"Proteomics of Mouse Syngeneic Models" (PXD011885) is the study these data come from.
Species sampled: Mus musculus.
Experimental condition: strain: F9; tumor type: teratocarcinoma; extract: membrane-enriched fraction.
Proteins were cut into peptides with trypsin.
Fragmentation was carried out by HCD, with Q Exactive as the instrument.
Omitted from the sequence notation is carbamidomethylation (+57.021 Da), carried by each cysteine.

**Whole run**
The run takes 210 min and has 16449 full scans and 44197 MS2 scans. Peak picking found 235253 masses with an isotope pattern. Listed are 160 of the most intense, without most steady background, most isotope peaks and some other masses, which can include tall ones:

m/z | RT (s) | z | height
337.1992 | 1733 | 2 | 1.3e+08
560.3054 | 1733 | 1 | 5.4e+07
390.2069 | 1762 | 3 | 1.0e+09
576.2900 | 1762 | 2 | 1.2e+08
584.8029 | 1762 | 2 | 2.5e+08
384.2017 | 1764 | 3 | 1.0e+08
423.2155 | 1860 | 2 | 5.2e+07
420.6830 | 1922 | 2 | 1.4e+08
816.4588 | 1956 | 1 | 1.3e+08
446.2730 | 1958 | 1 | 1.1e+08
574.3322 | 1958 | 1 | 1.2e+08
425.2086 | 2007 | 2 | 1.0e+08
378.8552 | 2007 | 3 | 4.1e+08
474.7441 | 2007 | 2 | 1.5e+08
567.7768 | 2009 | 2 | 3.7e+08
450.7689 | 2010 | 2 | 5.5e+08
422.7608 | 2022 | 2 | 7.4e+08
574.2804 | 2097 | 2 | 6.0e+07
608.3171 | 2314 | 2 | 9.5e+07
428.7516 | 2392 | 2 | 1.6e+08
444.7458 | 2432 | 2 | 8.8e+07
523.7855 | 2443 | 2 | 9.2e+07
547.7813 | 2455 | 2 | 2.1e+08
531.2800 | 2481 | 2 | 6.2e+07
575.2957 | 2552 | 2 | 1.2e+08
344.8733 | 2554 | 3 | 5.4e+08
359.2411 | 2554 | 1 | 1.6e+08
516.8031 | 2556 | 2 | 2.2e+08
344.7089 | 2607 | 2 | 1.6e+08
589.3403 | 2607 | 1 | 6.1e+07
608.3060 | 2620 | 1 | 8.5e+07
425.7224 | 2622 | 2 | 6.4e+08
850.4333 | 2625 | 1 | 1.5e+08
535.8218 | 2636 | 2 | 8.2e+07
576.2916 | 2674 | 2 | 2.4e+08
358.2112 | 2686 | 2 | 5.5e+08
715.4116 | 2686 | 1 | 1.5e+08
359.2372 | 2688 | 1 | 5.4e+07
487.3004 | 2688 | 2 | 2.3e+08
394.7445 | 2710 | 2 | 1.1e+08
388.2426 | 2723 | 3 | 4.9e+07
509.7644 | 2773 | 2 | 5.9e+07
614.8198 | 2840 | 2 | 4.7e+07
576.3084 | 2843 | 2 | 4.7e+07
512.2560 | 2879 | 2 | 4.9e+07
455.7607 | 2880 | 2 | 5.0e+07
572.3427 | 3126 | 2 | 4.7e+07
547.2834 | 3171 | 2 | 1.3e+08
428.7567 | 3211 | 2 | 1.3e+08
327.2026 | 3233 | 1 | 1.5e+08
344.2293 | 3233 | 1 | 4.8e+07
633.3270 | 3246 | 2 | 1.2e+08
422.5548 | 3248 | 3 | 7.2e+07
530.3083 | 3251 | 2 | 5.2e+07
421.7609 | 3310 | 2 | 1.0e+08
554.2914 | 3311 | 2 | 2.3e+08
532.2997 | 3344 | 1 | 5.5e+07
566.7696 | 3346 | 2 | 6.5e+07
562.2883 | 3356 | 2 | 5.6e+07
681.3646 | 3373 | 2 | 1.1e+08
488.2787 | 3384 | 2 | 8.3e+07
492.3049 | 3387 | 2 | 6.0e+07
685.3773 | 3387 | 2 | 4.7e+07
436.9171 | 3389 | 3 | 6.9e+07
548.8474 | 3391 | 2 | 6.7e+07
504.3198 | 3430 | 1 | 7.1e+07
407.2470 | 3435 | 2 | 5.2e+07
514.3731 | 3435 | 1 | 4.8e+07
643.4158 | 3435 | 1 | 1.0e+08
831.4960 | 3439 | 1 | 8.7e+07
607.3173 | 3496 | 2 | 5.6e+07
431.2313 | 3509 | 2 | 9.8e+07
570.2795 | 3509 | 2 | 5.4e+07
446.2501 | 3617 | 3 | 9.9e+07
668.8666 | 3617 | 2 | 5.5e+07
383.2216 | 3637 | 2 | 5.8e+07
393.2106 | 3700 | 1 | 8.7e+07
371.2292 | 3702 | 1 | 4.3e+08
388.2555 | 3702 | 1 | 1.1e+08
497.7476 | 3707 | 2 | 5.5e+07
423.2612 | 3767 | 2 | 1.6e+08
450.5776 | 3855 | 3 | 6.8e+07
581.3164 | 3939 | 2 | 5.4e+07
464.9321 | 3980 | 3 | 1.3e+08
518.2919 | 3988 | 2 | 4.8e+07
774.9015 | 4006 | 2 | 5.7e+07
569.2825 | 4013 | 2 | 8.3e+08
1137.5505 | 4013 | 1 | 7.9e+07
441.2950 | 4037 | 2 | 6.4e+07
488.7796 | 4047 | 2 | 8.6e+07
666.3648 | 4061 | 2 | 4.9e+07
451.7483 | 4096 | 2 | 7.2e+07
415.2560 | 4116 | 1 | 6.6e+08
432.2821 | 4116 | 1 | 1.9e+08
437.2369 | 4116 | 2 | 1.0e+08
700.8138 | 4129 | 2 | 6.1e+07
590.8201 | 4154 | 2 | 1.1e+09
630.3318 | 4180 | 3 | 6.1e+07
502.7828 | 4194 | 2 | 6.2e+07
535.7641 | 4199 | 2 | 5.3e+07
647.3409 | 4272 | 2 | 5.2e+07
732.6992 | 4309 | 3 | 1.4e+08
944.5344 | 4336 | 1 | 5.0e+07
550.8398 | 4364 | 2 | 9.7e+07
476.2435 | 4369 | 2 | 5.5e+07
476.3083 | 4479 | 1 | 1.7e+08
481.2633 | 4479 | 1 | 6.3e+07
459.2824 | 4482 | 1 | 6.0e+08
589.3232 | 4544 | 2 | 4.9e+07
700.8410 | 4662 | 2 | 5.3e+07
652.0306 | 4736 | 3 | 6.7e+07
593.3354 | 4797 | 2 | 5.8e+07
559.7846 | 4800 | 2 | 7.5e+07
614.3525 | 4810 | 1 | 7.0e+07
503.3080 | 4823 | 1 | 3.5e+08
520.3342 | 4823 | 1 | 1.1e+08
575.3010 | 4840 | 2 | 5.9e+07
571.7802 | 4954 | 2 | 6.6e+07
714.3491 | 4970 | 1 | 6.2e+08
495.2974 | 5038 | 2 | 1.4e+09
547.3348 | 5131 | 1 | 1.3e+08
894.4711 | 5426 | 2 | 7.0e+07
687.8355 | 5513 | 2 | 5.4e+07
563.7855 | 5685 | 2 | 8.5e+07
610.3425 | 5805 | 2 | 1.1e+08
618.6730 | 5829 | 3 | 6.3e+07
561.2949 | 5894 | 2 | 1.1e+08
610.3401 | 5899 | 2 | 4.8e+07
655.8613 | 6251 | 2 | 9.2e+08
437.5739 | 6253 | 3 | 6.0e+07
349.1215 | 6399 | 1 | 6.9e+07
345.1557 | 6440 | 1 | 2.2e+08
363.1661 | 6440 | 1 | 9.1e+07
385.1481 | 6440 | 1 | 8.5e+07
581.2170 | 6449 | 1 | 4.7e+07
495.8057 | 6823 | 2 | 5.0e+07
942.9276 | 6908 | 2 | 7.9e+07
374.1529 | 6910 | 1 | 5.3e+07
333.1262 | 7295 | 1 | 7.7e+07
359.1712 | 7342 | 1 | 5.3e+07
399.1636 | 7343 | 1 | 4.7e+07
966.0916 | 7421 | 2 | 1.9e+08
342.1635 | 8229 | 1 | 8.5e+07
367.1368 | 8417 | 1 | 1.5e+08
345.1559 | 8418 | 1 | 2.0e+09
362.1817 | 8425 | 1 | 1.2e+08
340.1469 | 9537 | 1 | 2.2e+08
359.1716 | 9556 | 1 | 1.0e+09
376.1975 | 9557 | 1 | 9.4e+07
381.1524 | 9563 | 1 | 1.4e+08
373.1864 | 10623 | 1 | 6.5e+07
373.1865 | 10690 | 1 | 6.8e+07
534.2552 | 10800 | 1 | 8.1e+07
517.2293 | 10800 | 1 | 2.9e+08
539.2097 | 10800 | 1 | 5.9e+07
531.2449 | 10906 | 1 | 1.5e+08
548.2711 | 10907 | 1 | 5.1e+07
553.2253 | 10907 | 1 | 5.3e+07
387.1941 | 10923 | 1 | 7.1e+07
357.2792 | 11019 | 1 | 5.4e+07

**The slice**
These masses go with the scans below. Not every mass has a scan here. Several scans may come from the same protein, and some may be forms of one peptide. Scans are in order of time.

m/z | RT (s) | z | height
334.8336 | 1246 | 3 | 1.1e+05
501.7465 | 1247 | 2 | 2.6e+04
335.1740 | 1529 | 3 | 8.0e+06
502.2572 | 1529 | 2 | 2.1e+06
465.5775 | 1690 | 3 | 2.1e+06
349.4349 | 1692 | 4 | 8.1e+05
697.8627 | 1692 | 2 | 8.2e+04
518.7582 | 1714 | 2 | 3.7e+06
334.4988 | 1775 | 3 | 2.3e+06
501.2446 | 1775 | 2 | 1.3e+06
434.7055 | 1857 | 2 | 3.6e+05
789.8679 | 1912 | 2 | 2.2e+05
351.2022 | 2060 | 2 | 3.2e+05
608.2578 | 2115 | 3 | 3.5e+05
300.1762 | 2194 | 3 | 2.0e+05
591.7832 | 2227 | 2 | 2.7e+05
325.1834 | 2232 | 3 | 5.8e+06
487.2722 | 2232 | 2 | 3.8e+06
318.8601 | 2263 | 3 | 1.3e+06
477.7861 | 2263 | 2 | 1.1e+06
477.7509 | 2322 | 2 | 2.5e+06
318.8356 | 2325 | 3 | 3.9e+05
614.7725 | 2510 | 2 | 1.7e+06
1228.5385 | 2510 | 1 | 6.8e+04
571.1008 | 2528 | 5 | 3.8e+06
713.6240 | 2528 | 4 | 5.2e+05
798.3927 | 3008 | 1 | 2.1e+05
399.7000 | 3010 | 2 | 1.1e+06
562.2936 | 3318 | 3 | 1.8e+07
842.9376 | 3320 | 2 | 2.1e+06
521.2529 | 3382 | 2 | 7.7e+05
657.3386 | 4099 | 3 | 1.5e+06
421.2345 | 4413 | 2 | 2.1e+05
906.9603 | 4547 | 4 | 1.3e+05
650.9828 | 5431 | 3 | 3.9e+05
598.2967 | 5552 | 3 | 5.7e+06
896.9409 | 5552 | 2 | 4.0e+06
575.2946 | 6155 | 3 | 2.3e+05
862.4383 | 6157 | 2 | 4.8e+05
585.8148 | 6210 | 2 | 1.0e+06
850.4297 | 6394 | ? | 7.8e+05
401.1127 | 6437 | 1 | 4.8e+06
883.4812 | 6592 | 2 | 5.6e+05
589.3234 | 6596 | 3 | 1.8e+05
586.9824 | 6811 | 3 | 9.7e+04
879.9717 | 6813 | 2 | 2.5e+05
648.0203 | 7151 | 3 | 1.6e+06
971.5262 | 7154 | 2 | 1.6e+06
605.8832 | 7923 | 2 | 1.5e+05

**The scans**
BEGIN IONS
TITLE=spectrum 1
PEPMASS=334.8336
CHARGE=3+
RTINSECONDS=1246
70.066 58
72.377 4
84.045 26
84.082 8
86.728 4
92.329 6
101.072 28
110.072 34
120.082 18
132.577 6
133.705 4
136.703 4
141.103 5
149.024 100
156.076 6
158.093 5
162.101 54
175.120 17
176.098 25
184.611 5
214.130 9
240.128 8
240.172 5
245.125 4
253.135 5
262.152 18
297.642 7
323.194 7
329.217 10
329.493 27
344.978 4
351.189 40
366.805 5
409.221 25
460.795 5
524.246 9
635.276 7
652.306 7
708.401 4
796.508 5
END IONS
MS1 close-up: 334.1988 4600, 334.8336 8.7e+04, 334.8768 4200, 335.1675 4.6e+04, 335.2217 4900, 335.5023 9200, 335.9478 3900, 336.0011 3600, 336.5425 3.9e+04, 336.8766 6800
Peptide matches:
1. RGHQDFSR - 90%
Source protein: Cytoskeleton-associated protein 4 (Ckap4, Q8BMK4)
Marked peaks: 84.045 -> imm(Q-NH3), 101.072 -> imm(Q), 110.072 -> imm(H), 120.082 -> imm(F), 158.093 -> y1-NH3, 175.120 -> y1, 176.098 -> b3(2+), 214.130 -> b2, 240.128 -> b4(2+), 245.125 -> y2-NH3, 262.152 -> y2, 297.642 -> b5(2+), 323.194 -> a3, 351.189 -> b3, 409.221 -> y3, 524.246 -> y4, 635.276 -> y5-NH3, 652.306 -> y5

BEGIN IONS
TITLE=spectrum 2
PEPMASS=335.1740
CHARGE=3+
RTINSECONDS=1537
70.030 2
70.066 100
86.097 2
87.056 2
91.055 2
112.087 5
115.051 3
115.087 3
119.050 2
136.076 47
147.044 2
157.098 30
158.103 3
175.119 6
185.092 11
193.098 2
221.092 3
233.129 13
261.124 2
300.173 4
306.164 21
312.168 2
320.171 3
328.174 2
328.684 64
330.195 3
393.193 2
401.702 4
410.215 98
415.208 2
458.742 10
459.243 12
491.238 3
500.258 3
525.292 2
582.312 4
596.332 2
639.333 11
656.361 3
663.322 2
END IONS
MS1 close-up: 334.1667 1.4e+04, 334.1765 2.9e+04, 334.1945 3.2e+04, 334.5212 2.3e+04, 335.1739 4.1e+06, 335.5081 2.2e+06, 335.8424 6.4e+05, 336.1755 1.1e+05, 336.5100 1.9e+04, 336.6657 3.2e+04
Peptide matches:
1. SPYGGGRPGR - 99%
Source protein: Small ribosomal subunit protein uS4 (Rps9, Q6ZWN5)
Marked peaks: 70.066 -> imm(P), 87.056 -> int(GG-CO), 112.087 -> imm(R-NH3), 115.051 -> int(GG), 136.076 -> imm(Y), 157.098 -> a2, 158.103 -> a2 iso1, 175.119 -> y1, 185.092 -> b2, 193.098 -> int(YG-CO), 221.092 -> int(YG), 233.129 -> int(PY-CO), 261.124 -> int(PY), 300.173 -> y6(2+), 306.164 -> y9(3+), 312.168 -> y3-NH3, 320.171 -> y7-NH3(2+), 328.174 -> int(GGGR), 328.684 -> y7(2+), 401.702 -> y8-NH3(2+), 410.215 -> y8(2+), 458.742 -> y9(2+), 525.292 -> y5-NH3, 582.312 -> y6-NH3, 639.333 -> y7-NH3, 656.361 -> y7

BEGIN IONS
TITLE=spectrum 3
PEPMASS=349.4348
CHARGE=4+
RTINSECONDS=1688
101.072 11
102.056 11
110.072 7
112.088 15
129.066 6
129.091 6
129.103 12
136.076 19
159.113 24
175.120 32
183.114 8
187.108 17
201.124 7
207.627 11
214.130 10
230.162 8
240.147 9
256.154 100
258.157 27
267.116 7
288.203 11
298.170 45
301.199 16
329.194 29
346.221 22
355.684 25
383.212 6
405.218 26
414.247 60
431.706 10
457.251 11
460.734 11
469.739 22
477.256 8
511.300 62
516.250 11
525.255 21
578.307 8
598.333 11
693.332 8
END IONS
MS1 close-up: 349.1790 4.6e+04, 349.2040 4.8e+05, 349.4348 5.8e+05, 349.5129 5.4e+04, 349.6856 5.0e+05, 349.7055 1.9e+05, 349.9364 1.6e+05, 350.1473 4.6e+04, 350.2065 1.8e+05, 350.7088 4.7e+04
Peptide matches:
1. RTAQEVDTYRR - 99%
Source protein: Probable ATP-dependent RNA helicase DDX5 (Ddx5, Q61656)
Marked peaks: 101.072 -> imm(Q), 102.056 -> imm(E), 112.088 -> imm(R-NH3), 136.076 -> imm(Y), 175.120 -> y1, 230.162 -> a2, 240.147 -> b2-H2O, 258.157 -> b2, 298.170 -> y4(2+), 301.199 -> a3, 329.194 -> b3, 355.684 -> y5(2+), 405.218 -> y6(2+), 457.251 -> b4, 460.734 -> y7-H2O(2+), 469.739 -> y7(2+), 477.256 -> y3-NH3, 525.255 -> y8-NH3(2+), 578.307 -> y4-NH3, 693.332 -> y5-NH3

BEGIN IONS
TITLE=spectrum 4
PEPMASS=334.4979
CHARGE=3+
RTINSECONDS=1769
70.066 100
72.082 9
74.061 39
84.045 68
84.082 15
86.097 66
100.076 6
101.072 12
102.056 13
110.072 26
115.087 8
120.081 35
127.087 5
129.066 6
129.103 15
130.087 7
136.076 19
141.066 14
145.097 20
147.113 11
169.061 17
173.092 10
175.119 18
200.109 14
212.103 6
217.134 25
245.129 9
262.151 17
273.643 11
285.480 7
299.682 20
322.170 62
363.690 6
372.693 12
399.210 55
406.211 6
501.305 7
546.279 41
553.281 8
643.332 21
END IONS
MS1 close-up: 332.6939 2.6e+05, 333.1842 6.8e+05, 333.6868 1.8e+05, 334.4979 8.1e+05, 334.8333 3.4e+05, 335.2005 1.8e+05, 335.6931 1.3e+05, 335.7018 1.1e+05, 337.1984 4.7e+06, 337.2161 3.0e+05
Peptide matches:
1. EGATPFHSR - 90%
Source protein: Sodium- and chloride-dependent taurine transporter (Slc6a6, O35316)
Marked peaks: 70.066 -> imm(P), 74.061 -> imm(T), 84.045 -> imm(E-H2O), 101.072 -> int(GA-CO), 102.056 -> a1, 110.072 -> imm(H), 120.081 -> imm(F), 129.066 -> int(GA), 145.097 -> int(AT-CO), 169.061 -> b2-H2O, 173.092 -> int(AT), 175.119 -> y1, 200.109 -> y3(2+), 217.134 -> int(PF-CO), 245.129 -> int(PF), 262.151 -> y2, 273.643 -> y4(2+), 322.170 -> y5(2+), 363.690 -> y6-H2O(2+), 372.693 -> y6(2+), 399.210 -> y3, 546.279 -> y4, 643.332 -> y5

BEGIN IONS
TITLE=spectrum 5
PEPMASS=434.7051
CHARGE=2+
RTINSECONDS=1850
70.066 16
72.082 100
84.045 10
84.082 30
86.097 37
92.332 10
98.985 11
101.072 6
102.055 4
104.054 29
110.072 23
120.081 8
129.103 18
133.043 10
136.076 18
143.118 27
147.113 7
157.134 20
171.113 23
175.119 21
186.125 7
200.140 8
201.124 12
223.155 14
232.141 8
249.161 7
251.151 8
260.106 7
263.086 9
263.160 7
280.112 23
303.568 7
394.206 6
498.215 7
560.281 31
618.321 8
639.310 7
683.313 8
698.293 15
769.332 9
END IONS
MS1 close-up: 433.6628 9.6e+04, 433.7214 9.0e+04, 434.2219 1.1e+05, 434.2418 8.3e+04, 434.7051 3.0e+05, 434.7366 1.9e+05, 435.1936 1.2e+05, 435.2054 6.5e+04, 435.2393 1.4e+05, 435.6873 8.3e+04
Peptide matches:
1. VAAEYCR - 55%
2. anything else - 45%
Source protein: Probable ATP-dependent RNA helicase DDX5 (Ddx5, Q61656), if the peptide is right
Marked peaks: 72.082 -> imm(V), 84.045 -> imm(E-H2O), 102.055 -> imm(E), 133.043 -> imm(C(cam)), 136.076 -> imm(Y), 143.118 -> a2, 171.113 -> b2, 175.119 -> y1, 498.215 -> y3, 698.293 -> y5, 769.332 -> y6

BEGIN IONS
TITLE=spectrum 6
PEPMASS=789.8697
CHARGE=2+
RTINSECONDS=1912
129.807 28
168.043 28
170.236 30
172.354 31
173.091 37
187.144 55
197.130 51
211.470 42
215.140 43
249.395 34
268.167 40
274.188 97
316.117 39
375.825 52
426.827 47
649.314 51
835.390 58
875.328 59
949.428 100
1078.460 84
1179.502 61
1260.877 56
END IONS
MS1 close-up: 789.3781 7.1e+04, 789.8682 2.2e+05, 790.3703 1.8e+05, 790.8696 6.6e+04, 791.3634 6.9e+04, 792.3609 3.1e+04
Peptide matches:
1. ITANTENGENEGTTK - 90%
Source protein: Band 4.1-like protein 4A (Epb41l4a, P52963)
Marked peaks: 173.091 -> int(TA), 187.144 -> a2, 197.130 -> b2-H2O, 215.140 -> b2, 268.167 -> b3-H2O, 649.314 -> y6, 835.390 -> y8, 949.428 -> y9, 1078.460 -> y10, 1179.502 -> y11

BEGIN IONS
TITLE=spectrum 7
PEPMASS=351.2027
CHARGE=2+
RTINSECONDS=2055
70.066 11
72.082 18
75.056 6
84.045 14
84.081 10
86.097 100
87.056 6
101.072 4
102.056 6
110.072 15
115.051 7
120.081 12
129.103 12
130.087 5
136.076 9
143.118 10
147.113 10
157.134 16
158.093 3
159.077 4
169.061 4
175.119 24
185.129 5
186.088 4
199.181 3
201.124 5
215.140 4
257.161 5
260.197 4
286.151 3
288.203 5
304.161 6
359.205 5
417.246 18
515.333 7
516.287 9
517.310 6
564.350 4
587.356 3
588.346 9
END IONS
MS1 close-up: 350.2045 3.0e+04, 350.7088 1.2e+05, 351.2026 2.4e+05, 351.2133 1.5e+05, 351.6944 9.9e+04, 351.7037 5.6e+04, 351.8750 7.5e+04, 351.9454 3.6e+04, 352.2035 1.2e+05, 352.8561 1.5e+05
Peptide matches:
1. GGGLIER - 95%
Source protein: ADP-ribosylhydrolase ARH1 (Adprh, P54923)
Marked peaks: 84.045 -> imm(E-H2O), 86.097 -> imm(L/I), 87.056 -> a2, 102.056 -> imm(E), 115.051 -> b2, 158.093 -> y1-NH3, 175.119 -> y1, 286.151 -> y2-H2O, 304.161 -> y2, 417.246 -> y3, 587.356 -> y5

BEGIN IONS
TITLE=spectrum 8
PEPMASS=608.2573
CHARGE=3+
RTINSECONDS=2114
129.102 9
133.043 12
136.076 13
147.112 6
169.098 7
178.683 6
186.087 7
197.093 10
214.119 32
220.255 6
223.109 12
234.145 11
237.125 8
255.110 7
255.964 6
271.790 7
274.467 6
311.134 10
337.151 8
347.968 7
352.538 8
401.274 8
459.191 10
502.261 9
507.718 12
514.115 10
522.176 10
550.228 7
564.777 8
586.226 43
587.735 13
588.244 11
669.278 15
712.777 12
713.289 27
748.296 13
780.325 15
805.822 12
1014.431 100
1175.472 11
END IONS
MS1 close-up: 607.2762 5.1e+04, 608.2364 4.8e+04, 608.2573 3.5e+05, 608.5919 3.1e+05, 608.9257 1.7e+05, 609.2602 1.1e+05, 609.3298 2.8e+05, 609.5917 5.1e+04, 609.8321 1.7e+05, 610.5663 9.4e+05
Peptide matches:
1. VNNASYCPHCGEEASK - 99%
Source protein: Histone-lysine N-methyltransferase EHMT1 (Ehmt1, Q5DW34)
Marked peaks: 129.102 -> y1-H2O, 133.043 -> imm(C(cam)), 136.076 -> imm(Y), 147.112 -> y1, 186.087 -> int(NA), 197.093 -> b2-NH3, 214.119 -> b2, 234.145 -> y2, 311.134 -> b3-NH3, 459.191 -> y8(2+), 507.718 -> y9(2+), 587.735 -> y10(2+), 669.278 -> y11(2+), 712.777 -> y12(2+), 748.296 -> y13(2+), 780.325 -> y7, 1014.431 -> y9

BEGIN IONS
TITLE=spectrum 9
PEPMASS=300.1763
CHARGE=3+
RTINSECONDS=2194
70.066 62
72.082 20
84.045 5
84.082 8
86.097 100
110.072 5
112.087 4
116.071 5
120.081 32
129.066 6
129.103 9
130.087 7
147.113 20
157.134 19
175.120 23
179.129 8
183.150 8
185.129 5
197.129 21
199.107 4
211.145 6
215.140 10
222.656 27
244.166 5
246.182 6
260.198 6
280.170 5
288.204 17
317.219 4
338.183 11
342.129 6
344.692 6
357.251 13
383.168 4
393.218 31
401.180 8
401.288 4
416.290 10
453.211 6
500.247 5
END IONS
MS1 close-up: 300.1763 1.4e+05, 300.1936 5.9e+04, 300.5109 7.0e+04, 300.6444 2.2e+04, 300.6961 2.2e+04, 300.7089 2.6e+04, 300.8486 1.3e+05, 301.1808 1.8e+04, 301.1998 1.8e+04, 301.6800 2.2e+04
Peptide matches:
1. LPEDIRR - 99%
Source protein: Cytoskeleton-associated protein 4 (Ckap4, Q8BMK4)
Marked peaks: 70.066 -> imm(P), 84.045 -> imm(E-H2O), 86.097 -> imm(L/I), 112.087 -> imm(R-NH3), 175.120 -> y1, 183.150 -> a2, 211.145 -> b2, 222.656 -> y3(2+), 280.170 -> y4(2+), 342.129 -> int(PED), 344.692 -> y5(2+), 393.218 -> y6(2+)

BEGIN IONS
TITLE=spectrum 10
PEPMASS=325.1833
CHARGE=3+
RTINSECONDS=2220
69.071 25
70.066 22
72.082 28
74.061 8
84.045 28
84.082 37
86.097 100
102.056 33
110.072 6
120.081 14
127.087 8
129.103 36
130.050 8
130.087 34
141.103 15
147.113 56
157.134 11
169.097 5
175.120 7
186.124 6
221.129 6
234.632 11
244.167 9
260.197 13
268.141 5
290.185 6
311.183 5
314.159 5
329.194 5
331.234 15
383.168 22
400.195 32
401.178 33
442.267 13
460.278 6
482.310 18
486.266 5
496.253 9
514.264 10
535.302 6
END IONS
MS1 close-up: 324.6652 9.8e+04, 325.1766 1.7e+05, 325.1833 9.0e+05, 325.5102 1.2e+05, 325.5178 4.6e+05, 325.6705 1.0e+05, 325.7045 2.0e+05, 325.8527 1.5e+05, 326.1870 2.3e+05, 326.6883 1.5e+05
Peptide matches:
1. ERDIEALK - 99%
Source protein: Cytoskeleton-associated protein 4 (Ckap4, Q8BMK4)
Marked peaks: 74.061 -> y1(2+), 84.045 -> imm(E-H2O), 84.082 -> imm(K-NH3), 86.097 -> imm(L/I), 102.056 -> a1, 129.103 -> y1-H2O, 130.087 -> y1-NH3, 147.113 -> y1, 260.197 -> y2, 268.141 -> b2-H2O, 331.234 -> y3, 383.168 -> b3-H2O, 401.178 -> b3, 442.267 -> y4-H2O, 460.278 -> y4, 486.266 -> a4, 496.253 -> b4-H2O, 514.264 -> b4

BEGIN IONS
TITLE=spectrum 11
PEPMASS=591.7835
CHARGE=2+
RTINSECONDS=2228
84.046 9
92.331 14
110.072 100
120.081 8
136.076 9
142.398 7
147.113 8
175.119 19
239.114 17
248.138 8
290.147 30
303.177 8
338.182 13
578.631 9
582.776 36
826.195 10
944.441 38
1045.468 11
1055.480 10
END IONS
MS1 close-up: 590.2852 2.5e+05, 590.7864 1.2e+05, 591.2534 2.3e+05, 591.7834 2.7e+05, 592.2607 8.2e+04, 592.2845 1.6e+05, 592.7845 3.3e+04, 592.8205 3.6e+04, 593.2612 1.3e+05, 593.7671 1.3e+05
Peptide matches:
1. HTAGYVSEYR - 90%
Source protein: Band 4.1-like protein 4A (Epb41l4a, P52963)
Marked peaks: 84.046 -> imm(E-H2O), 110.072 -> imm(H), 136.076 -> imm(Y), 175.119 -> y1, 239.114 -> b2, 338.182 -> y2, 582.776 -> precursor-H2O(2+), 944.441 -> y8

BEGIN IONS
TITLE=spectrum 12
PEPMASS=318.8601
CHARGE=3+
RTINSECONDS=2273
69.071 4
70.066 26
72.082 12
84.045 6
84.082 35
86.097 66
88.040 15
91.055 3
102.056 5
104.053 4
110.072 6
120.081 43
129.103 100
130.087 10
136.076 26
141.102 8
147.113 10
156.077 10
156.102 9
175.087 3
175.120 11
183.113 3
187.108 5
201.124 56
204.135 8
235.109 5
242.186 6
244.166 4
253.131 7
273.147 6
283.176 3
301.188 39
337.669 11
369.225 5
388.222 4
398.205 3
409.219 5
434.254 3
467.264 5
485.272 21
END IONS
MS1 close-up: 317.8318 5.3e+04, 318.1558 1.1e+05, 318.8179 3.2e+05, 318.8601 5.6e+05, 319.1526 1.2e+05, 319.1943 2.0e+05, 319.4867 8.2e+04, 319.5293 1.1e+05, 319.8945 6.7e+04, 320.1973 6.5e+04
Peptide matches:
1. DILKPSPGK - 99%
Source protein: Sodium- and chloride-dependent taurine transporter (Slc6a6, O35316)
Marked peaks: 70.066 -> imm(P), 84.082 -> imm(K-NH3), 86.097 -> imm(L/I), 88.040 -> a1, 129.103 -> y1-H2O, 130.087 -> y1-NH3, 147.113 -> y1, 187.108 -> y2-NH3, 201.124 -> a2, 204.135 -> y2, 242.186 -> int(LK), 283.176 -> y3-H2O, 301.188 -> y3, 388.222 -> y4, 467.264 -> y5-H2O, 485.272 -> y5

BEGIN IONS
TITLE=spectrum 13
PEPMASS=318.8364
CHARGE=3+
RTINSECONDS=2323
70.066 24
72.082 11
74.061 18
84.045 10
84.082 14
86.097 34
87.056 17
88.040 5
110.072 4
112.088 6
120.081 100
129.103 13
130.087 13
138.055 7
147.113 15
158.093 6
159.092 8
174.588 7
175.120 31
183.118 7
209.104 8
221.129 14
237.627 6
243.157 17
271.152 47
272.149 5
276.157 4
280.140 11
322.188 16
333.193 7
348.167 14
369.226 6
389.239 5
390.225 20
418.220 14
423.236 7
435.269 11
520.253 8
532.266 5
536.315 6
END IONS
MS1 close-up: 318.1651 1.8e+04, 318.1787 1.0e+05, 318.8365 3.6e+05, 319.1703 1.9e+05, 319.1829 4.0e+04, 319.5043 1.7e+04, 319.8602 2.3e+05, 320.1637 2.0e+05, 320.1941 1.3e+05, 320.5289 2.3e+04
Peptide matches:
1. RGGFNTFR - 99%
Source protein: Probable ATP-dependent RNA helicase DDX5 (Ddx5, Q61656)
Marked peaks: 74.061 -> imm(T), 87.056 -> imm(N), 112.088 -> imm(R-NH3), 120.081 -> imm(F), 158.093 -> y1-NH3, 175.120 -> y1, 243.157 -> a3, 271.152 -> b3, 322.188 -> y2, 390.225 -> a4, 418.220 -> b4, 423.236 -> y3, 520.253 -> y4-NH3, 532.266 -> b5

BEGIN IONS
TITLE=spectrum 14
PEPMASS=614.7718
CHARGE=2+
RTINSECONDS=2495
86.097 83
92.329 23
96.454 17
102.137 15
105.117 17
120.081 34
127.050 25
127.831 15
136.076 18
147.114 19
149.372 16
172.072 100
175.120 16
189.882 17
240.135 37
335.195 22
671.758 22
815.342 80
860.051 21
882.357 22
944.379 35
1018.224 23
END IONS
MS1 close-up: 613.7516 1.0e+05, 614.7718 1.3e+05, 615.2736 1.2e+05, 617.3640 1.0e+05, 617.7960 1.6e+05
Peptide matches:
1. GNLEDDSYSTK - 99%
Source protein: STEAP1 protein (Steap1, Q9CWR7)
Marked peaks: 86.097 -> imm(L/I), 136.076 -> imm(Y), 147.114 -> y1, 172.072 -> b2, 335.195 -> y3, 815.342 -> y7, 944.379 -> y8

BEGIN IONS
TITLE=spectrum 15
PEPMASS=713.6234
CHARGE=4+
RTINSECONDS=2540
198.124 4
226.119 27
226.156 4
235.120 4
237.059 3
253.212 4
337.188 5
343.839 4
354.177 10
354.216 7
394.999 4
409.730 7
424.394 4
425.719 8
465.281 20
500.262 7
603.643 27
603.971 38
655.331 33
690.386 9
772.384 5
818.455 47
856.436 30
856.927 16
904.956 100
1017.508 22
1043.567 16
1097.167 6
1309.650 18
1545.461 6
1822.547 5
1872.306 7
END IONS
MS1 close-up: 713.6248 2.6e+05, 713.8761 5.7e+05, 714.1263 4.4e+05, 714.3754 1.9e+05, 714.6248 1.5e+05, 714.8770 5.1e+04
Peptide matches:
1. KPPAAPQQPQPPAPHPPQHPQNQAHR - 90%
Source protein: Cytoskeleton-associated protein 4 (Ckap4, Q8BMK4)
Marked peaks: 198.124 -> int(PQ-CO), 226.119 -> int(PQ), 226.156 -> b2, 235.120 -> int(PH), 337.188 -> b7-NH3(2+), 354.177 -> int(PQQ), 409.730 -> b8(2+), 425.719 -> y7(2+), 465.281 -> b5, 500.262 -> int(PPAPH), 603.643 -> y16(3+), 655.331 -> y11(2+), 690.386 -> b7, 772.384 -> y13(2+), 818.455 -> b8, 856.436 -> y15(2+), 904.956 -> y16(2+), 1017.508 -> y18(2+), 1043.567 -> b10, 1309.650 -> y11

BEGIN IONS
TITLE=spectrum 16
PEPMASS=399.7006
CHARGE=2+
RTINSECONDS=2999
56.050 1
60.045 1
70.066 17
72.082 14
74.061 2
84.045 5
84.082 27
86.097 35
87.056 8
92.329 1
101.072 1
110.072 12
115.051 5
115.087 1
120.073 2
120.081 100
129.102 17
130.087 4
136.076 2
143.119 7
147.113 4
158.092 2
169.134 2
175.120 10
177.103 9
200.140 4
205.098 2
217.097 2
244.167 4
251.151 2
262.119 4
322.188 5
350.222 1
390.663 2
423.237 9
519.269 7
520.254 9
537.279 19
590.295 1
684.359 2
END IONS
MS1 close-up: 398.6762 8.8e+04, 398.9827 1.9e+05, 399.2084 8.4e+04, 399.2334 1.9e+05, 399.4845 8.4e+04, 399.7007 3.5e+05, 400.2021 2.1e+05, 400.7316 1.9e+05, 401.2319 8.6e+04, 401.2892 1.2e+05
Relative to scan 13, this peptide measures about 156.10 Da lighter. The peaks in common include that scan's y1, y2 and y3. Shifted by that mass: scan 13's b3 to 115.051 (b2 here), b4 to 262.119 (b3 here).
Peptide matches:
1. GGFNTFR - 99%
Source protein: Probable ATP-dependent RNA helicase DDX5 (Ddx5, Q61656)
Marked peaks: 74.061 -> imm(T), 87.056 -> a2, 115.051 -> b2, 120.081 -> imm(F), 158.092 -> y1-NH3, 175.120 -> y1, 177.103 -> int(GF-CO), 205.098 -> int(GF), 262.119 -> b3, 322.188 -> y2, 423.237 -> y3, 519.269 -> y4-H2O, 520.254 -> y4-NH3, 537.279 -> y4

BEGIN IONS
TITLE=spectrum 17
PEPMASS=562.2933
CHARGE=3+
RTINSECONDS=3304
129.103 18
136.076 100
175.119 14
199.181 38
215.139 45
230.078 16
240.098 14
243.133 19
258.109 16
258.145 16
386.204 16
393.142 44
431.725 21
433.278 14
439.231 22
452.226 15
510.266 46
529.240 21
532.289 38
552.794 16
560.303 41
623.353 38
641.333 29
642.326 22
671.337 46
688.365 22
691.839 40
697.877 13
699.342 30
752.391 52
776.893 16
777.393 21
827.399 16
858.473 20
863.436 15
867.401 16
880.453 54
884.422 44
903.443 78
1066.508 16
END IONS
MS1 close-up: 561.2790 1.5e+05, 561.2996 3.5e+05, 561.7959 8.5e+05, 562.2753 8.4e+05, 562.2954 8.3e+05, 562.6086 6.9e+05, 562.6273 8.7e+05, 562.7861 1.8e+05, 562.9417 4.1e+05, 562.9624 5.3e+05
Peptide matches:
1. QRDELGQGLQGVEQK - 99%
Source protein: Cytoskeleton-associated protein 4 (Ckap4, Q8BMK4)
Marked peaks: 129.103 -> y1-H2O, 258.145 -> y2-NH3, 386.204 -> y3-H2O, 529.240 -> b4, 560.303 -> y5, 641.333 -> b12(2+), 642.326 -> b5, 671.337 -> y6-NH3, 688.365 -> y6, 691.839 -> y13-H2O(2+), 699.342 -> b6, 827.399 -> b7, 858.473 -> y8, 867.401 -> b8-NH3, 884.422 -> b8

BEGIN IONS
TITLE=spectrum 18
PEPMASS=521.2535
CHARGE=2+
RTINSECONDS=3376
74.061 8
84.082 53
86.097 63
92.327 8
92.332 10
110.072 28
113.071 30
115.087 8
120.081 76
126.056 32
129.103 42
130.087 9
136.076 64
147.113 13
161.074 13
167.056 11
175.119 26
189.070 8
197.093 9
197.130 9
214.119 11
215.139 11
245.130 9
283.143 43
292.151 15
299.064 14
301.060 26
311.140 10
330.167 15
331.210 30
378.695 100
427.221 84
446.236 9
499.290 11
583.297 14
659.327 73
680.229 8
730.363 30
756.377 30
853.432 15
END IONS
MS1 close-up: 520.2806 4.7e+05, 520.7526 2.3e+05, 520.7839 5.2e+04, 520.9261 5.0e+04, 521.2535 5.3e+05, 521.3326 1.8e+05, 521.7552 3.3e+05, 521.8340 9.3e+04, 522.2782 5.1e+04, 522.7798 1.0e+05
Peptide matches:
1. GMPPPSNWR - 95%
Source protein: Catenin delta-1 (Ctnnd1, P30999)
Marked peaks: 161.074 -> a2, 175.119 -> y1, 189.070 -> b2, 330.167 -> y5(2+), 378.695 -> y6(2+), 427.221 -> y7(2+), 659.327 -> y5, 756.377 -> y6, 853.432 -> y7

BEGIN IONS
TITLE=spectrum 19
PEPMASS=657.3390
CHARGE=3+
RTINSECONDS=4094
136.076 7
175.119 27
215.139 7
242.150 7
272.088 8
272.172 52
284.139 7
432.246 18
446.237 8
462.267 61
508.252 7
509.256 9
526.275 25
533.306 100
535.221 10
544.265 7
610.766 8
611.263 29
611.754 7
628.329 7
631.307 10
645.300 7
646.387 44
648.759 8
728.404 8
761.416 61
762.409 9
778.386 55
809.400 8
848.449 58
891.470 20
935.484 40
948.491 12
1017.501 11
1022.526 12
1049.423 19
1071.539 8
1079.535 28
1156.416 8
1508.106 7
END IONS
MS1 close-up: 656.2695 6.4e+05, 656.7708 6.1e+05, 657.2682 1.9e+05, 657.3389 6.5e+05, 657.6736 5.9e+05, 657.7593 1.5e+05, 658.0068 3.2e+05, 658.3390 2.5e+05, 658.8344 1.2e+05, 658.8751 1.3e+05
Peptide matches:
1. LQEHVGNLGSSSDLASTVR - 99%
Source protein: Cytoskeleton-associated protein 4 (Ckap4, Q8BMK4)
Marked peaks: 175.119 -> y1, 242.150 -> b2, 446.237 -> b8(2+), 462.267 -> y4, 508.252 -> b4, 509.256 -> b10-H2O(2+), 533.306 -> y5, 646.387 -> y6, 761.416 -> y7, 778.386 -> b7, 848.449 -> y8, 891.470 -> b8, 935.484 -> y9, 948.491 -> b9, 1079.535 -> y11

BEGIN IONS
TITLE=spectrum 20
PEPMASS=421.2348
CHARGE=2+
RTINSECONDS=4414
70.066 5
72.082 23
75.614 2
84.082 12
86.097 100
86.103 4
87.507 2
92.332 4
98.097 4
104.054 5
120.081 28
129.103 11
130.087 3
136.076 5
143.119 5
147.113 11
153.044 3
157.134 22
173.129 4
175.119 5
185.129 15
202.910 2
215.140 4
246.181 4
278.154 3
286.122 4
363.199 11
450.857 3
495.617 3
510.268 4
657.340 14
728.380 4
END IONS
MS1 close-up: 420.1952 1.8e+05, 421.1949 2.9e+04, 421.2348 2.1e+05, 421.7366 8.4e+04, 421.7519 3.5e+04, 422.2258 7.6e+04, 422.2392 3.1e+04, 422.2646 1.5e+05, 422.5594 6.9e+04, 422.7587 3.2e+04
Peptide matches:
1. IAFFSTR - 99%
Source protein: Histone-lysine N-methyltransferase EHMT1 (Ehmt1, Q5DW34)
Marked peaks: 86.097 -> imm(L/I), 120.081 -> imm(F), 157.134 -> a2, 175.119 -> y1, 185.129 -> b2, 363.199 -> y3, 510.268 -> y4, 657.340 -> y5, 728.380 -> y6

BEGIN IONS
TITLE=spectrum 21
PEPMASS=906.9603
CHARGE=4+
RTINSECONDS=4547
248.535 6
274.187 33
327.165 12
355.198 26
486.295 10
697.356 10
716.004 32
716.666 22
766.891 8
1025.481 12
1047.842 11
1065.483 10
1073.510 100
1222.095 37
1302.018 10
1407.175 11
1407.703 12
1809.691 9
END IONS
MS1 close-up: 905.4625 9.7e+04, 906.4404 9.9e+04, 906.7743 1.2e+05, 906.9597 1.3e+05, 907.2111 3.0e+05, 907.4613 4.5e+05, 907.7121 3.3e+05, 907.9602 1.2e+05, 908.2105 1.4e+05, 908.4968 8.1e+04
Peptide matches:
1. TLSALPQTPTTAPTVPGEGSADTEDRKPTASGTDVR - 60%
2. anything else - 40%
Source protein: Histone-lysine N-methyltransferase EHMT1 (Ehmt1, Q5DW34), if the peptide is right
Marked peaks: 274.187 -> y2, 327.165 -> int(PQT), 355.198 -> b4-H2O, 486.295 -> b5, 716.004 -> y21(3+), 766.891 -> y14(2+), 1073.510 -> y21(2+), 1222.095 -> y24(2+)

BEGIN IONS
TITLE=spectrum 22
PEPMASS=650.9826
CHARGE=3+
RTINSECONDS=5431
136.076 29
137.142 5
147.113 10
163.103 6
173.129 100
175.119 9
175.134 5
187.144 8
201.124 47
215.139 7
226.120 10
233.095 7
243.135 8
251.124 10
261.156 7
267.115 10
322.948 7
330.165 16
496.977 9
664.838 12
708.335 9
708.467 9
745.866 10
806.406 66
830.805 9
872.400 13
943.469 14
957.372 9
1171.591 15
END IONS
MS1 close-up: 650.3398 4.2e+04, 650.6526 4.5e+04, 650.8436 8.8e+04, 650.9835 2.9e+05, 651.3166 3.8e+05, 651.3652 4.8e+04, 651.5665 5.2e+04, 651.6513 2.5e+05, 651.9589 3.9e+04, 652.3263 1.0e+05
Peptide matches:
1. SLEMYGVDLHPVYGENK - 99%
Source protein: Band 4.1-like protein 4A (Epb41l4a, P52963)
Marked peaks: 136.076 -> imm(Y), 147.113 -> y1, 173.129 -> a2, 201.124 -> b2, 215.139 -> int(LE-CO), 243.135 -> int(LE), 261.156 -> y2, 330.165 -> b3, 745.866 -> y13(2+), 806.406 -> y7, 943.469 -> y8, 1171.591 -> y10

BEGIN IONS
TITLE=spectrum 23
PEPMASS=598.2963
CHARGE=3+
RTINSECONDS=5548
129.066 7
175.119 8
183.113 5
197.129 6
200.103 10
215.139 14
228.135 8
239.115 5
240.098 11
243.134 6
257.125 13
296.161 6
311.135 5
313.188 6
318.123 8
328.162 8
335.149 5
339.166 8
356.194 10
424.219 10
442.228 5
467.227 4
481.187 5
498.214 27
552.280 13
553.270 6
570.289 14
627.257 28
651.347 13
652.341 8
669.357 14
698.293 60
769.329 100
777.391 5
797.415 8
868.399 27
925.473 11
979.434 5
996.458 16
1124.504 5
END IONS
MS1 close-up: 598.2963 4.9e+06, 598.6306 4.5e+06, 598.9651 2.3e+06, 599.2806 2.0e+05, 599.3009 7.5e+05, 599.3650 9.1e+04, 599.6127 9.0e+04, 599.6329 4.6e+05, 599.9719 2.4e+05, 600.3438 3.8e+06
Peptide matches:
1. ELAQQVQQVAAEYCR - 99%
Source protein: Probable ATP-dependent RNA helicase DDX5 (Ddx5, Q61656)
Marked peaks: 175.119 -> y1, 200.103 -> int(AQ), 215.139 -> a2, 228.135 -> int(QV), 243.134 -> b2, 257.125 -> int(QQ), 296.161 -> b3-H2O, 313.188 -> int(LAQ), 318.123 -> y2-NH3, 328.162 -> int(AQQ), 335.149 -> y2, 356.194 -> int(QQV), 424.219 -> b4-H2O, 442.228 -> b4, 481.187 -> y3-NH3, 498.214 -> y3, 552.280 -> b5-H2O, 570.289 -> b5, 627.257 -> y4, 651.347 -> b6-H2O, 669.357 -> b6, 698.293 -> y5, 769.329 -> y6, 797.415 -> b7, 868.399 -> y7, 925.473 -> b8, 979.434 -> y8-NH3, 996.458 -> y8

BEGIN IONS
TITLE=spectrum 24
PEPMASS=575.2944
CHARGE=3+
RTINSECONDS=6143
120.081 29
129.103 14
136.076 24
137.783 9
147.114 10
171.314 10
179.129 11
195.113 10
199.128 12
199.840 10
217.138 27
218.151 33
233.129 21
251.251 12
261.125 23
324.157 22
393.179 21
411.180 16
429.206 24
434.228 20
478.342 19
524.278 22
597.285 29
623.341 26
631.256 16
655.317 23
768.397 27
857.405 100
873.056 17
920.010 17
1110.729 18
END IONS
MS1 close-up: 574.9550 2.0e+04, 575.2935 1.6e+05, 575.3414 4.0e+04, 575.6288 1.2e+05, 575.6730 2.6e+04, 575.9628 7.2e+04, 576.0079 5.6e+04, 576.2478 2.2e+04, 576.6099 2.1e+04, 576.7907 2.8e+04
Peptide matches:
1. MLPPESLVPYYTDAK - 99%
Source protein: Large ribosomal subunit protein uL15m (Mrpl15, Q9CPR5)
Marked peaks: 129.103 -> y1-H2O, 136.076 -> imm(Y), 147.114 -> y1, 195.113 -> int(PP), 217.138 -> a2, 218.151 -> y2, 233.129 -> int(PY-CO), 261.125 -> int(PY), 324.157 -> int(PPE), 429.206 -> y7(2+), 434.228 -> y4, 597.285 -> y5, 623.341 -> int(PPESLV), 655.317 -> b6, 768.397 -> b7, 857.405 -> y7

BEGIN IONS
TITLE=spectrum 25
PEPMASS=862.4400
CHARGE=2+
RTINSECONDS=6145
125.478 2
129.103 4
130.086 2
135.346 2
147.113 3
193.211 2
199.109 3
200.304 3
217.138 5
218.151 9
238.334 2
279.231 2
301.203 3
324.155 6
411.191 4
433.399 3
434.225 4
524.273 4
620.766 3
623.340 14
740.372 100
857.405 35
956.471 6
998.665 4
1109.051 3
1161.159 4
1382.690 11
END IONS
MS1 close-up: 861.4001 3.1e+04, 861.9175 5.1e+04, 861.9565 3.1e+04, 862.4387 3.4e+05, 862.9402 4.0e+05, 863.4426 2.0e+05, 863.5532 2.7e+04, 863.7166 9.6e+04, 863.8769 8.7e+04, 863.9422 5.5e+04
The same neutral mass as scan 24, at another charge and at about the same time. Shared peaks include that scan's y1, y2, y4 and y7.
Peptide matches:
1. MLPPESLVPYYTDAK - 99%
Source protein: Large ribosomal subunit protein uL15m (Mrpl15, Q9CPR5)
Marked peaks: 129.103 -> y1-H2O, 130.086 -> y1-NH3, 147.113 -> y1, 217.138 -> a2, 218.151 -> y2, 324.155 -> int(PPE), 434.225 -> y4, 524.273 -> int(PPESL), 623.340 -> int(PPESLV), 740.372 -> y13(2+), 857.405 -> y7, 956.471 -> y8, 1382.690 -> y12

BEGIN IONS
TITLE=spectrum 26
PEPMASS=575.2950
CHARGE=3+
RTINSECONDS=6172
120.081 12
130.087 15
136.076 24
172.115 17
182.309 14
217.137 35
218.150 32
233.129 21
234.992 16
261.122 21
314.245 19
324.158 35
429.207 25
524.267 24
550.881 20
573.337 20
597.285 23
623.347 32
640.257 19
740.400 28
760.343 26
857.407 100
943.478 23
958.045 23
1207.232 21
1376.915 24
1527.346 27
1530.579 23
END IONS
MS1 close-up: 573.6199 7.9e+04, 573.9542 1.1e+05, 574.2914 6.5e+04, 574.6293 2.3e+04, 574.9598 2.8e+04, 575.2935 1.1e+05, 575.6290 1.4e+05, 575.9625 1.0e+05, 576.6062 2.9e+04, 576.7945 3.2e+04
Same precursor as scan 24 and at about the same time. Recurring here: that scan's y2, y5, y7 and y7(2+).
Peptide matches:
1. MLPPESLVPYYTDAK - 90%
Source protein: Large ribosomal subunit protein uL15m (Mrpl15, Q9CPR5)
Marked peaks: 130.087 -> y1-NH3, 136.076 -> imm(Y), 217.137 -> a2, 218.150 -> y2, 429.207 -> y7(2+), 524.267 -> int(PPESL), 597.285 -> y5, 640.257 -> int(PYYTD), 760.343 -> y6, 857.407 -> y7

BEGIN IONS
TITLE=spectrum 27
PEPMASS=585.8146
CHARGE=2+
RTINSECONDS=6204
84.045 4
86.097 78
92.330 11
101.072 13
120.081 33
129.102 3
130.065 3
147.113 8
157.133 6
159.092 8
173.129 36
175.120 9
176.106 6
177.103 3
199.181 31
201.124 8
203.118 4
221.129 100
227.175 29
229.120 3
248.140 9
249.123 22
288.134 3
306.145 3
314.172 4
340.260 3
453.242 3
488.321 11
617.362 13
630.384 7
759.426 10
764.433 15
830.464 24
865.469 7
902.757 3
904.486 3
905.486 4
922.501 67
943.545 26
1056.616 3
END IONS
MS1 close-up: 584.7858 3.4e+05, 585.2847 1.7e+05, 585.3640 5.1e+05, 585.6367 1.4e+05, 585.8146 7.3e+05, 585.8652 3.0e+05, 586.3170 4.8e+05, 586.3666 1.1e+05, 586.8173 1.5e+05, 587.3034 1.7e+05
Peptide matches:
1. TFGTFESLLR - 99%
Source protein: Cytoskeleton-associated protein 4 (Ckap4, Q8BMK4)
Marked peaks: 84.045 -> imm(E-H2O), 86.097 -> imm(L/I), 120.081 -> imm(F), 173.129 -> int(SL-CO), 175.120 -> y1, 199.181 -> int(LL-CO), 201.124 -> int(SL), 221.129 -> a2, 227.175 -> int(LL), 249.123 -> b2, 288.134 -> b3-H2O, 306.145 -> b3, 453.242 -> y8-NH3(2+), 488.321 -> y4, 617.362 -> y5, 764.433 -> y6, 865.469 -> y7, 904.486 -> y8-H2O, 922.501 -> y8

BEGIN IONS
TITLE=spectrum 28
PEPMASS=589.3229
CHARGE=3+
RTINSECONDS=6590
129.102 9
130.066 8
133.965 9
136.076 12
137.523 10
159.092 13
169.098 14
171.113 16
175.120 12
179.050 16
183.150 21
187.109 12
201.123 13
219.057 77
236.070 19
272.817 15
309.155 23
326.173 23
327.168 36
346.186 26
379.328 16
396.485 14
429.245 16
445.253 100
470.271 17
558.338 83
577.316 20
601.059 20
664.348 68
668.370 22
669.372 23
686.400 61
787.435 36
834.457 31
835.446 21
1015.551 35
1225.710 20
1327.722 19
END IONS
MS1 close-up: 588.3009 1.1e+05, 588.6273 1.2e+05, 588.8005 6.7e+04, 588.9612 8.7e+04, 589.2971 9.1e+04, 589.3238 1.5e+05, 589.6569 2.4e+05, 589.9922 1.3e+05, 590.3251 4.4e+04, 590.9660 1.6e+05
Peptide matches:
1. VDPTQPIDLTQLVNGR - 99%
Source protein: Large ribosomal subunit protein uL15m (Mrpl15, Q9CPR5)
Marked peaks: 175.120 -> y1, 187.109 -> a2, 309.155 -> int(PTQ-H2O), 326.173 -> int(PID), 327.168 -> int(PTQ), 346.186 -> y3, 445.253 -> y4, 558.338 -> y5, 668.370 -> y12-H2O(2+), 669.372 -> y6-NH3, 686.400 -> y6, 787.435 -> y7, 1015.551 -> y9, 1225.710 -> y11

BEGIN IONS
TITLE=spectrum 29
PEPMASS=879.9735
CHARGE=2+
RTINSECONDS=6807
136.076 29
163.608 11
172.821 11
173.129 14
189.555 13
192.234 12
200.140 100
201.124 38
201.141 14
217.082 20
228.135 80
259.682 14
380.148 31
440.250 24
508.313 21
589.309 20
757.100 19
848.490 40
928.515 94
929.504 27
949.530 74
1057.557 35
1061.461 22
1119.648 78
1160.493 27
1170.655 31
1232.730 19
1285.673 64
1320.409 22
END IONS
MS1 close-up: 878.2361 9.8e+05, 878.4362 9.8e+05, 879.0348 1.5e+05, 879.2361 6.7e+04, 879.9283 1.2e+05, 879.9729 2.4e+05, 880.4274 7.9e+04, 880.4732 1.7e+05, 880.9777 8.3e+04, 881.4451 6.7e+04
Peptide matches:
1. SEYFLGLTPSGVVVYK - 90%
Source protein: Band 4.1-like protein 4A (Epb41l4a, P52963)
Marked peaks: 136.076 -> imm(Y), 217.082 -> b2, 380.148 -> b3, 440.250 -> int(PSGVV), 508.313 -> y4, 848.490 -> y8, 949.530 -> y9, 1119.648 -> y11, 1232.730 -> y12

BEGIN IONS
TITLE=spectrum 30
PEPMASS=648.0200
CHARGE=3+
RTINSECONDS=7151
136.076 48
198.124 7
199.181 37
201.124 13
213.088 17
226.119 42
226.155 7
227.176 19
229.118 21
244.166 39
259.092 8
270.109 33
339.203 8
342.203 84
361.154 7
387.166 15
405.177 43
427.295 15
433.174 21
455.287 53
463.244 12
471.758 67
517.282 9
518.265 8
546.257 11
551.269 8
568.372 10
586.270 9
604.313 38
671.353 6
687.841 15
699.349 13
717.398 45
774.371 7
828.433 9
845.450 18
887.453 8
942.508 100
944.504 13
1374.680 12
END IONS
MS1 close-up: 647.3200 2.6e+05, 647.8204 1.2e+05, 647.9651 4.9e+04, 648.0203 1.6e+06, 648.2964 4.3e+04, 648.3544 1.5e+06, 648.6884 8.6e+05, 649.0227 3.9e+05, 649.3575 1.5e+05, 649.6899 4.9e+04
Peptide matches:
1. IIDLIPDGYPQISCLPK - 99%
Source protein: Sodium/potassium-transporting ATPase subunit beta-3 (Atp1b3, P97370)
Marked peaks: 136.076 -> imm(Y), 198.124 -> int(PQ-CO), 199.181 -> a2, 201.124 -> int(IS), 213.088 -> int(PD), 226.119 -> int(PQ), 226.155 -> y2-H2O, 227.176 -> b2, 229.118 -> int(ID), 244.166 -> y2, 270.109 -> int(PDG), 339.203 -> int(PQI), 342.203 -> b3, 361.154 -> int(ISC), 427.295 -> a4, 433.174 -> int(PDGY), 455.287 -> b4, 463.244 -> y8-NH3(2+), 471.758 -> y8(2+), 517.282 -> y4, 568.372 -> b5, 586.270 -> int(PQISC), 604.313 -> y5, 687.841 -> y12(2+), 699.349 -> int(PQISCL), 717.398 -> y6, 828.433 -> y7-NH3, 845.450 -> y7, 942.508 -> y8, 1374.680 -> y12

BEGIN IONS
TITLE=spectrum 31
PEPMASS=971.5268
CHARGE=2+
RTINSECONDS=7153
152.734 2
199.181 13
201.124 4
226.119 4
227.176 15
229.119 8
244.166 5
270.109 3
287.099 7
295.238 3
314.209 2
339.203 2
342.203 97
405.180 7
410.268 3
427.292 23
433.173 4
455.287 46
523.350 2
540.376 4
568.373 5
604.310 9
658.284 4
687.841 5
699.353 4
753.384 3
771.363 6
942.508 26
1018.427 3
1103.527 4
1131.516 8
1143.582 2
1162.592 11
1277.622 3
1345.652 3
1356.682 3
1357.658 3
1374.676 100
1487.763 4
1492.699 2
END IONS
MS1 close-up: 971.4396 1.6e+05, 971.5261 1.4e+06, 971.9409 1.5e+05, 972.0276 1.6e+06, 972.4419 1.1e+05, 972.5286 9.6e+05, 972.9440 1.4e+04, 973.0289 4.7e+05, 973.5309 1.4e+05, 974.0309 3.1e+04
Same neutral mass as scan 30, at another charge and at about the same time. Shared peaks include that scan's b3, b4, b5, y2, y5, y8, y12 and y12(2+).
Peptide matches:
1. IIDLIPDGYPQISCLPK - 99%
Source protein: Sodium/potassium-transporting ATPase subunit beta-3 (Atp1b3, P97370)
Marked peaks: 199.181 -> a2, 201.124 -> int(IS), 226.119 -> int(PQ), 227.176 -> b2, 229.119 -> int(ID), 244.166 -> y2, 270.109 -> int(PDG), 314.209 -> a3, 339.203 -> int(PQI), 342.203 -> b3, 427.292 -> a4, 433.173 -> int(PDGY), 455.287 -> b4, 540.376 -> a5, 568.373 -> b5, 604.310 -> y5, 658.284 -> int(PDGYPQ), 687.841 -> y12(2+), 699.353 -> int(PQISCL), 942.508 -> y8, 1162.592 -> y10, 1277.622 -> y11, 1357.658 -> y12-NH3, 1374.676 -> y12, 1487.763 -> y13

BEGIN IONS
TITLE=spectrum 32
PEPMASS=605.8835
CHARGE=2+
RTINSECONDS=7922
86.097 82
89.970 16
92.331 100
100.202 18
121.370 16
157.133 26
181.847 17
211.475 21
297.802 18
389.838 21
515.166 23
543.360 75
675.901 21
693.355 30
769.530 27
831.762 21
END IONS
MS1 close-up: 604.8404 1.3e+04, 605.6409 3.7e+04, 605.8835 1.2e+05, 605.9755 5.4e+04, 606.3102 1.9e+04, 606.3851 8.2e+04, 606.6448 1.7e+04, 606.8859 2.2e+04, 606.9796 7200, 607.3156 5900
Peptide matches:
1. VDLNLIAALIR - 60%
2. anything else - 40%
Source protein: ATP-dependent DNA/RNA helicase DHX36 (Dhx36, Q8VHK9), if the peptide is right
Marked peaks: 86.097 -> imm(L/I), 543.360 -> y5, 769.530 -> y7

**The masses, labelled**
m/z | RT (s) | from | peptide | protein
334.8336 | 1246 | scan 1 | RGHQDFSR | Ckap4
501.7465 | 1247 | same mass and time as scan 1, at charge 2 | RGHQDFSR | Ckap4
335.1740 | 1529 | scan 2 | SPYGGGRPGR | Rps9
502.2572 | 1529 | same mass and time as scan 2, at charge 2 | SPYGGGRPGR | Rps9
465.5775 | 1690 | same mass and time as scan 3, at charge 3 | RTAQEVDTYRR | Ddx5
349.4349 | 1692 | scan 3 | RTAQEVDTYRR | Ddx5
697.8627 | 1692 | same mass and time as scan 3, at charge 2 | RTAQEVDTYRR | Ddx5
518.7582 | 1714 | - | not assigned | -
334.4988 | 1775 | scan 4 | EGATPFHSR | Slc6a6
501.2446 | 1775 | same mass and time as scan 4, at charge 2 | EGATPFHSR | Slc6a6
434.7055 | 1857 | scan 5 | VAAEYCR (uncertain) | Ddx5, if the peptide is right
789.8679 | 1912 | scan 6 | ITANTENGENEGTTK | Epb41l4a
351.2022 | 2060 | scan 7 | GGGLIER | Adprh
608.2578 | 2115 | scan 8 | VNNASYCPHCGEEASK | Ehmt1
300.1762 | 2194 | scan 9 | LPEDIRR | Ckap4
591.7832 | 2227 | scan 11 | HTAGYVSEYR | Epb41l4a
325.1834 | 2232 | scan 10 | ERDIEALK | Ckap4
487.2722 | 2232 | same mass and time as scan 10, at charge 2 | ERDIEALK | Ckap4
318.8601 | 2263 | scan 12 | DILKPSPGK | Slc6a6
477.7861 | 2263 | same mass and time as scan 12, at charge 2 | DILKPSPGK | Slc6a6
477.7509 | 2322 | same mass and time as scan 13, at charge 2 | RGGFNTFR | Ddx5
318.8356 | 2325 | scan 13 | RGGFNTFR | Ddx5
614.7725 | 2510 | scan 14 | GNLEDDSYSTK | Steap1
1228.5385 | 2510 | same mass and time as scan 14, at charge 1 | GNLEDDSYSTK | Steap1
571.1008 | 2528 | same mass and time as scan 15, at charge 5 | KPPAAPQQPQPPAPHPPQHPQNQAHR | Ckap4
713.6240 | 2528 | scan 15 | KPPAAPQQPQPPAPHPPQHPQNQAHR | Ckap4
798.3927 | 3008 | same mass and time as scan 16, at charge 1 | GGFNTFR | Ddx5
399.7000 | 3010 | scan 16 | GGFNTFR | Ddx5
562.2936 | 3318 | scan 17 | QRDELGQGLQGVEQK | Ckap4
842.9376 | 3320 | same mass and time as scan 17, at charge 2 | QRDELGQGLQGVEQK | Ckap4
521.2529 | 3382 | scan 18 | GMPPPSNWR | Ctnnd1
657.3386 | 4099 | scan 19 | LQEHVGNLGSSSDLASTVR | Ckap4
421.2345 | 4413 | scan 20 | IAFFSTR | Ehmt1
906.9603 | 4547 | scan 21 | TLSALPQTPTTAPTVPGEGSADTEDRKPTASGTDVR (uncertain) | Ehmt1, if the peptide is right
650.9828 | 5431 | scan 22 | SLEMYGVDLHPVYGENK | Epb41l4a
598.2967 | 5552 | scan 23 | ELAQQVQQVAAEYCR | Ddx5
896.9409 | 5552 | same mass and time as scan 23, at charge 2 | ELAQQVQQVAAEYCR | Ddx5
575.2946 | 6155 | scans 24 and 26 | MLPPESLVPYYTDAK | Mrpl15
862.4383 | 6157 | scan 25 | MLPPESLVPYYTDAK | Mrpl15
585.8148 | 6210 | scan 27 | TFGTFESLLR | Ckap4
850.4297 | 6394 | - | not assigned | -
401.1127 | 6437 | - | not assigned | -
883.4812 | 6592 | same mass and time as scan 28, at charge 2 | VDPTQPIDLTQLVNGR | Mrpl15
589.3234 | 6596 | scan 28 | VDPTQPIDLTQLVNGR | Mrpl15
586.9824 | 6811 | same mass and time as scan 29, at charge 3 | SEYFLGLTPSGVVVYK | Epb41l4a
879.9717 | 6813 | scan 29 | SEYFLGLTPSGVVVYK | Epb41l4a
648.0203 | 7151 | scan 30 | IIDLIPDGYPQISCLPK | Atp1b3
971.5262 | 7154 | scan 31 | IIDLIPDGYPQISCLPK | Atp1b3
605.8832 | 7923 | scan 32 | VDLNLIAALIR (uncertain) | Dhx36, if the peptide is right

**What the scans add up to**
- Scans 1, 9, 10, 15, 17, 19 and 27: 7 peptides of Cytoskeleton-associated protein 4 (Ckap4, Q8BMK4). These scans cover residues 35-60, 118-140, 147-156, 284-291, 346-352 and 431-449 of its 575 residues.
- Scans 3, 13, 16 and 23: 4 peptides of Probable ATP-dependent RNA helicase DDX5 (Ddx5, Q61656). These scans cover residues 68-78, 178-192 and 502-509 of its 614 residues. Scan 5 may belong here too.
- Scans 4 and 12: 2 peptides of Sodium- and chloride-dependent taurine transporter (Slc6a6, O35316). These scans cover residues 16-24 and 593-601 of its 621 residues.
- Scans 6, 11, 22 and 29: 4 peptides of Band 4.1-like protein 4A (Epb41l4a, P52963). These scans cover residues 155-164, 202-234 and 370-384 of its 686 residues.
- Scans 8 and 20: 2 peptides of Histone-lysine N-methyltransferase EHMT1 (Ehmt1, Q5DW34). These scans cover residues 621-636 and 1222-1228 of its 1296 residues. Scan 21 may belong here too.
- Scans 24, 25, 26 and 28: 2 peptides of Large ribosomal subunit protein uL15m (Mrpl15, Q9CPR5). These scans cover residues 109-124 and 203-217 of its 295 residues.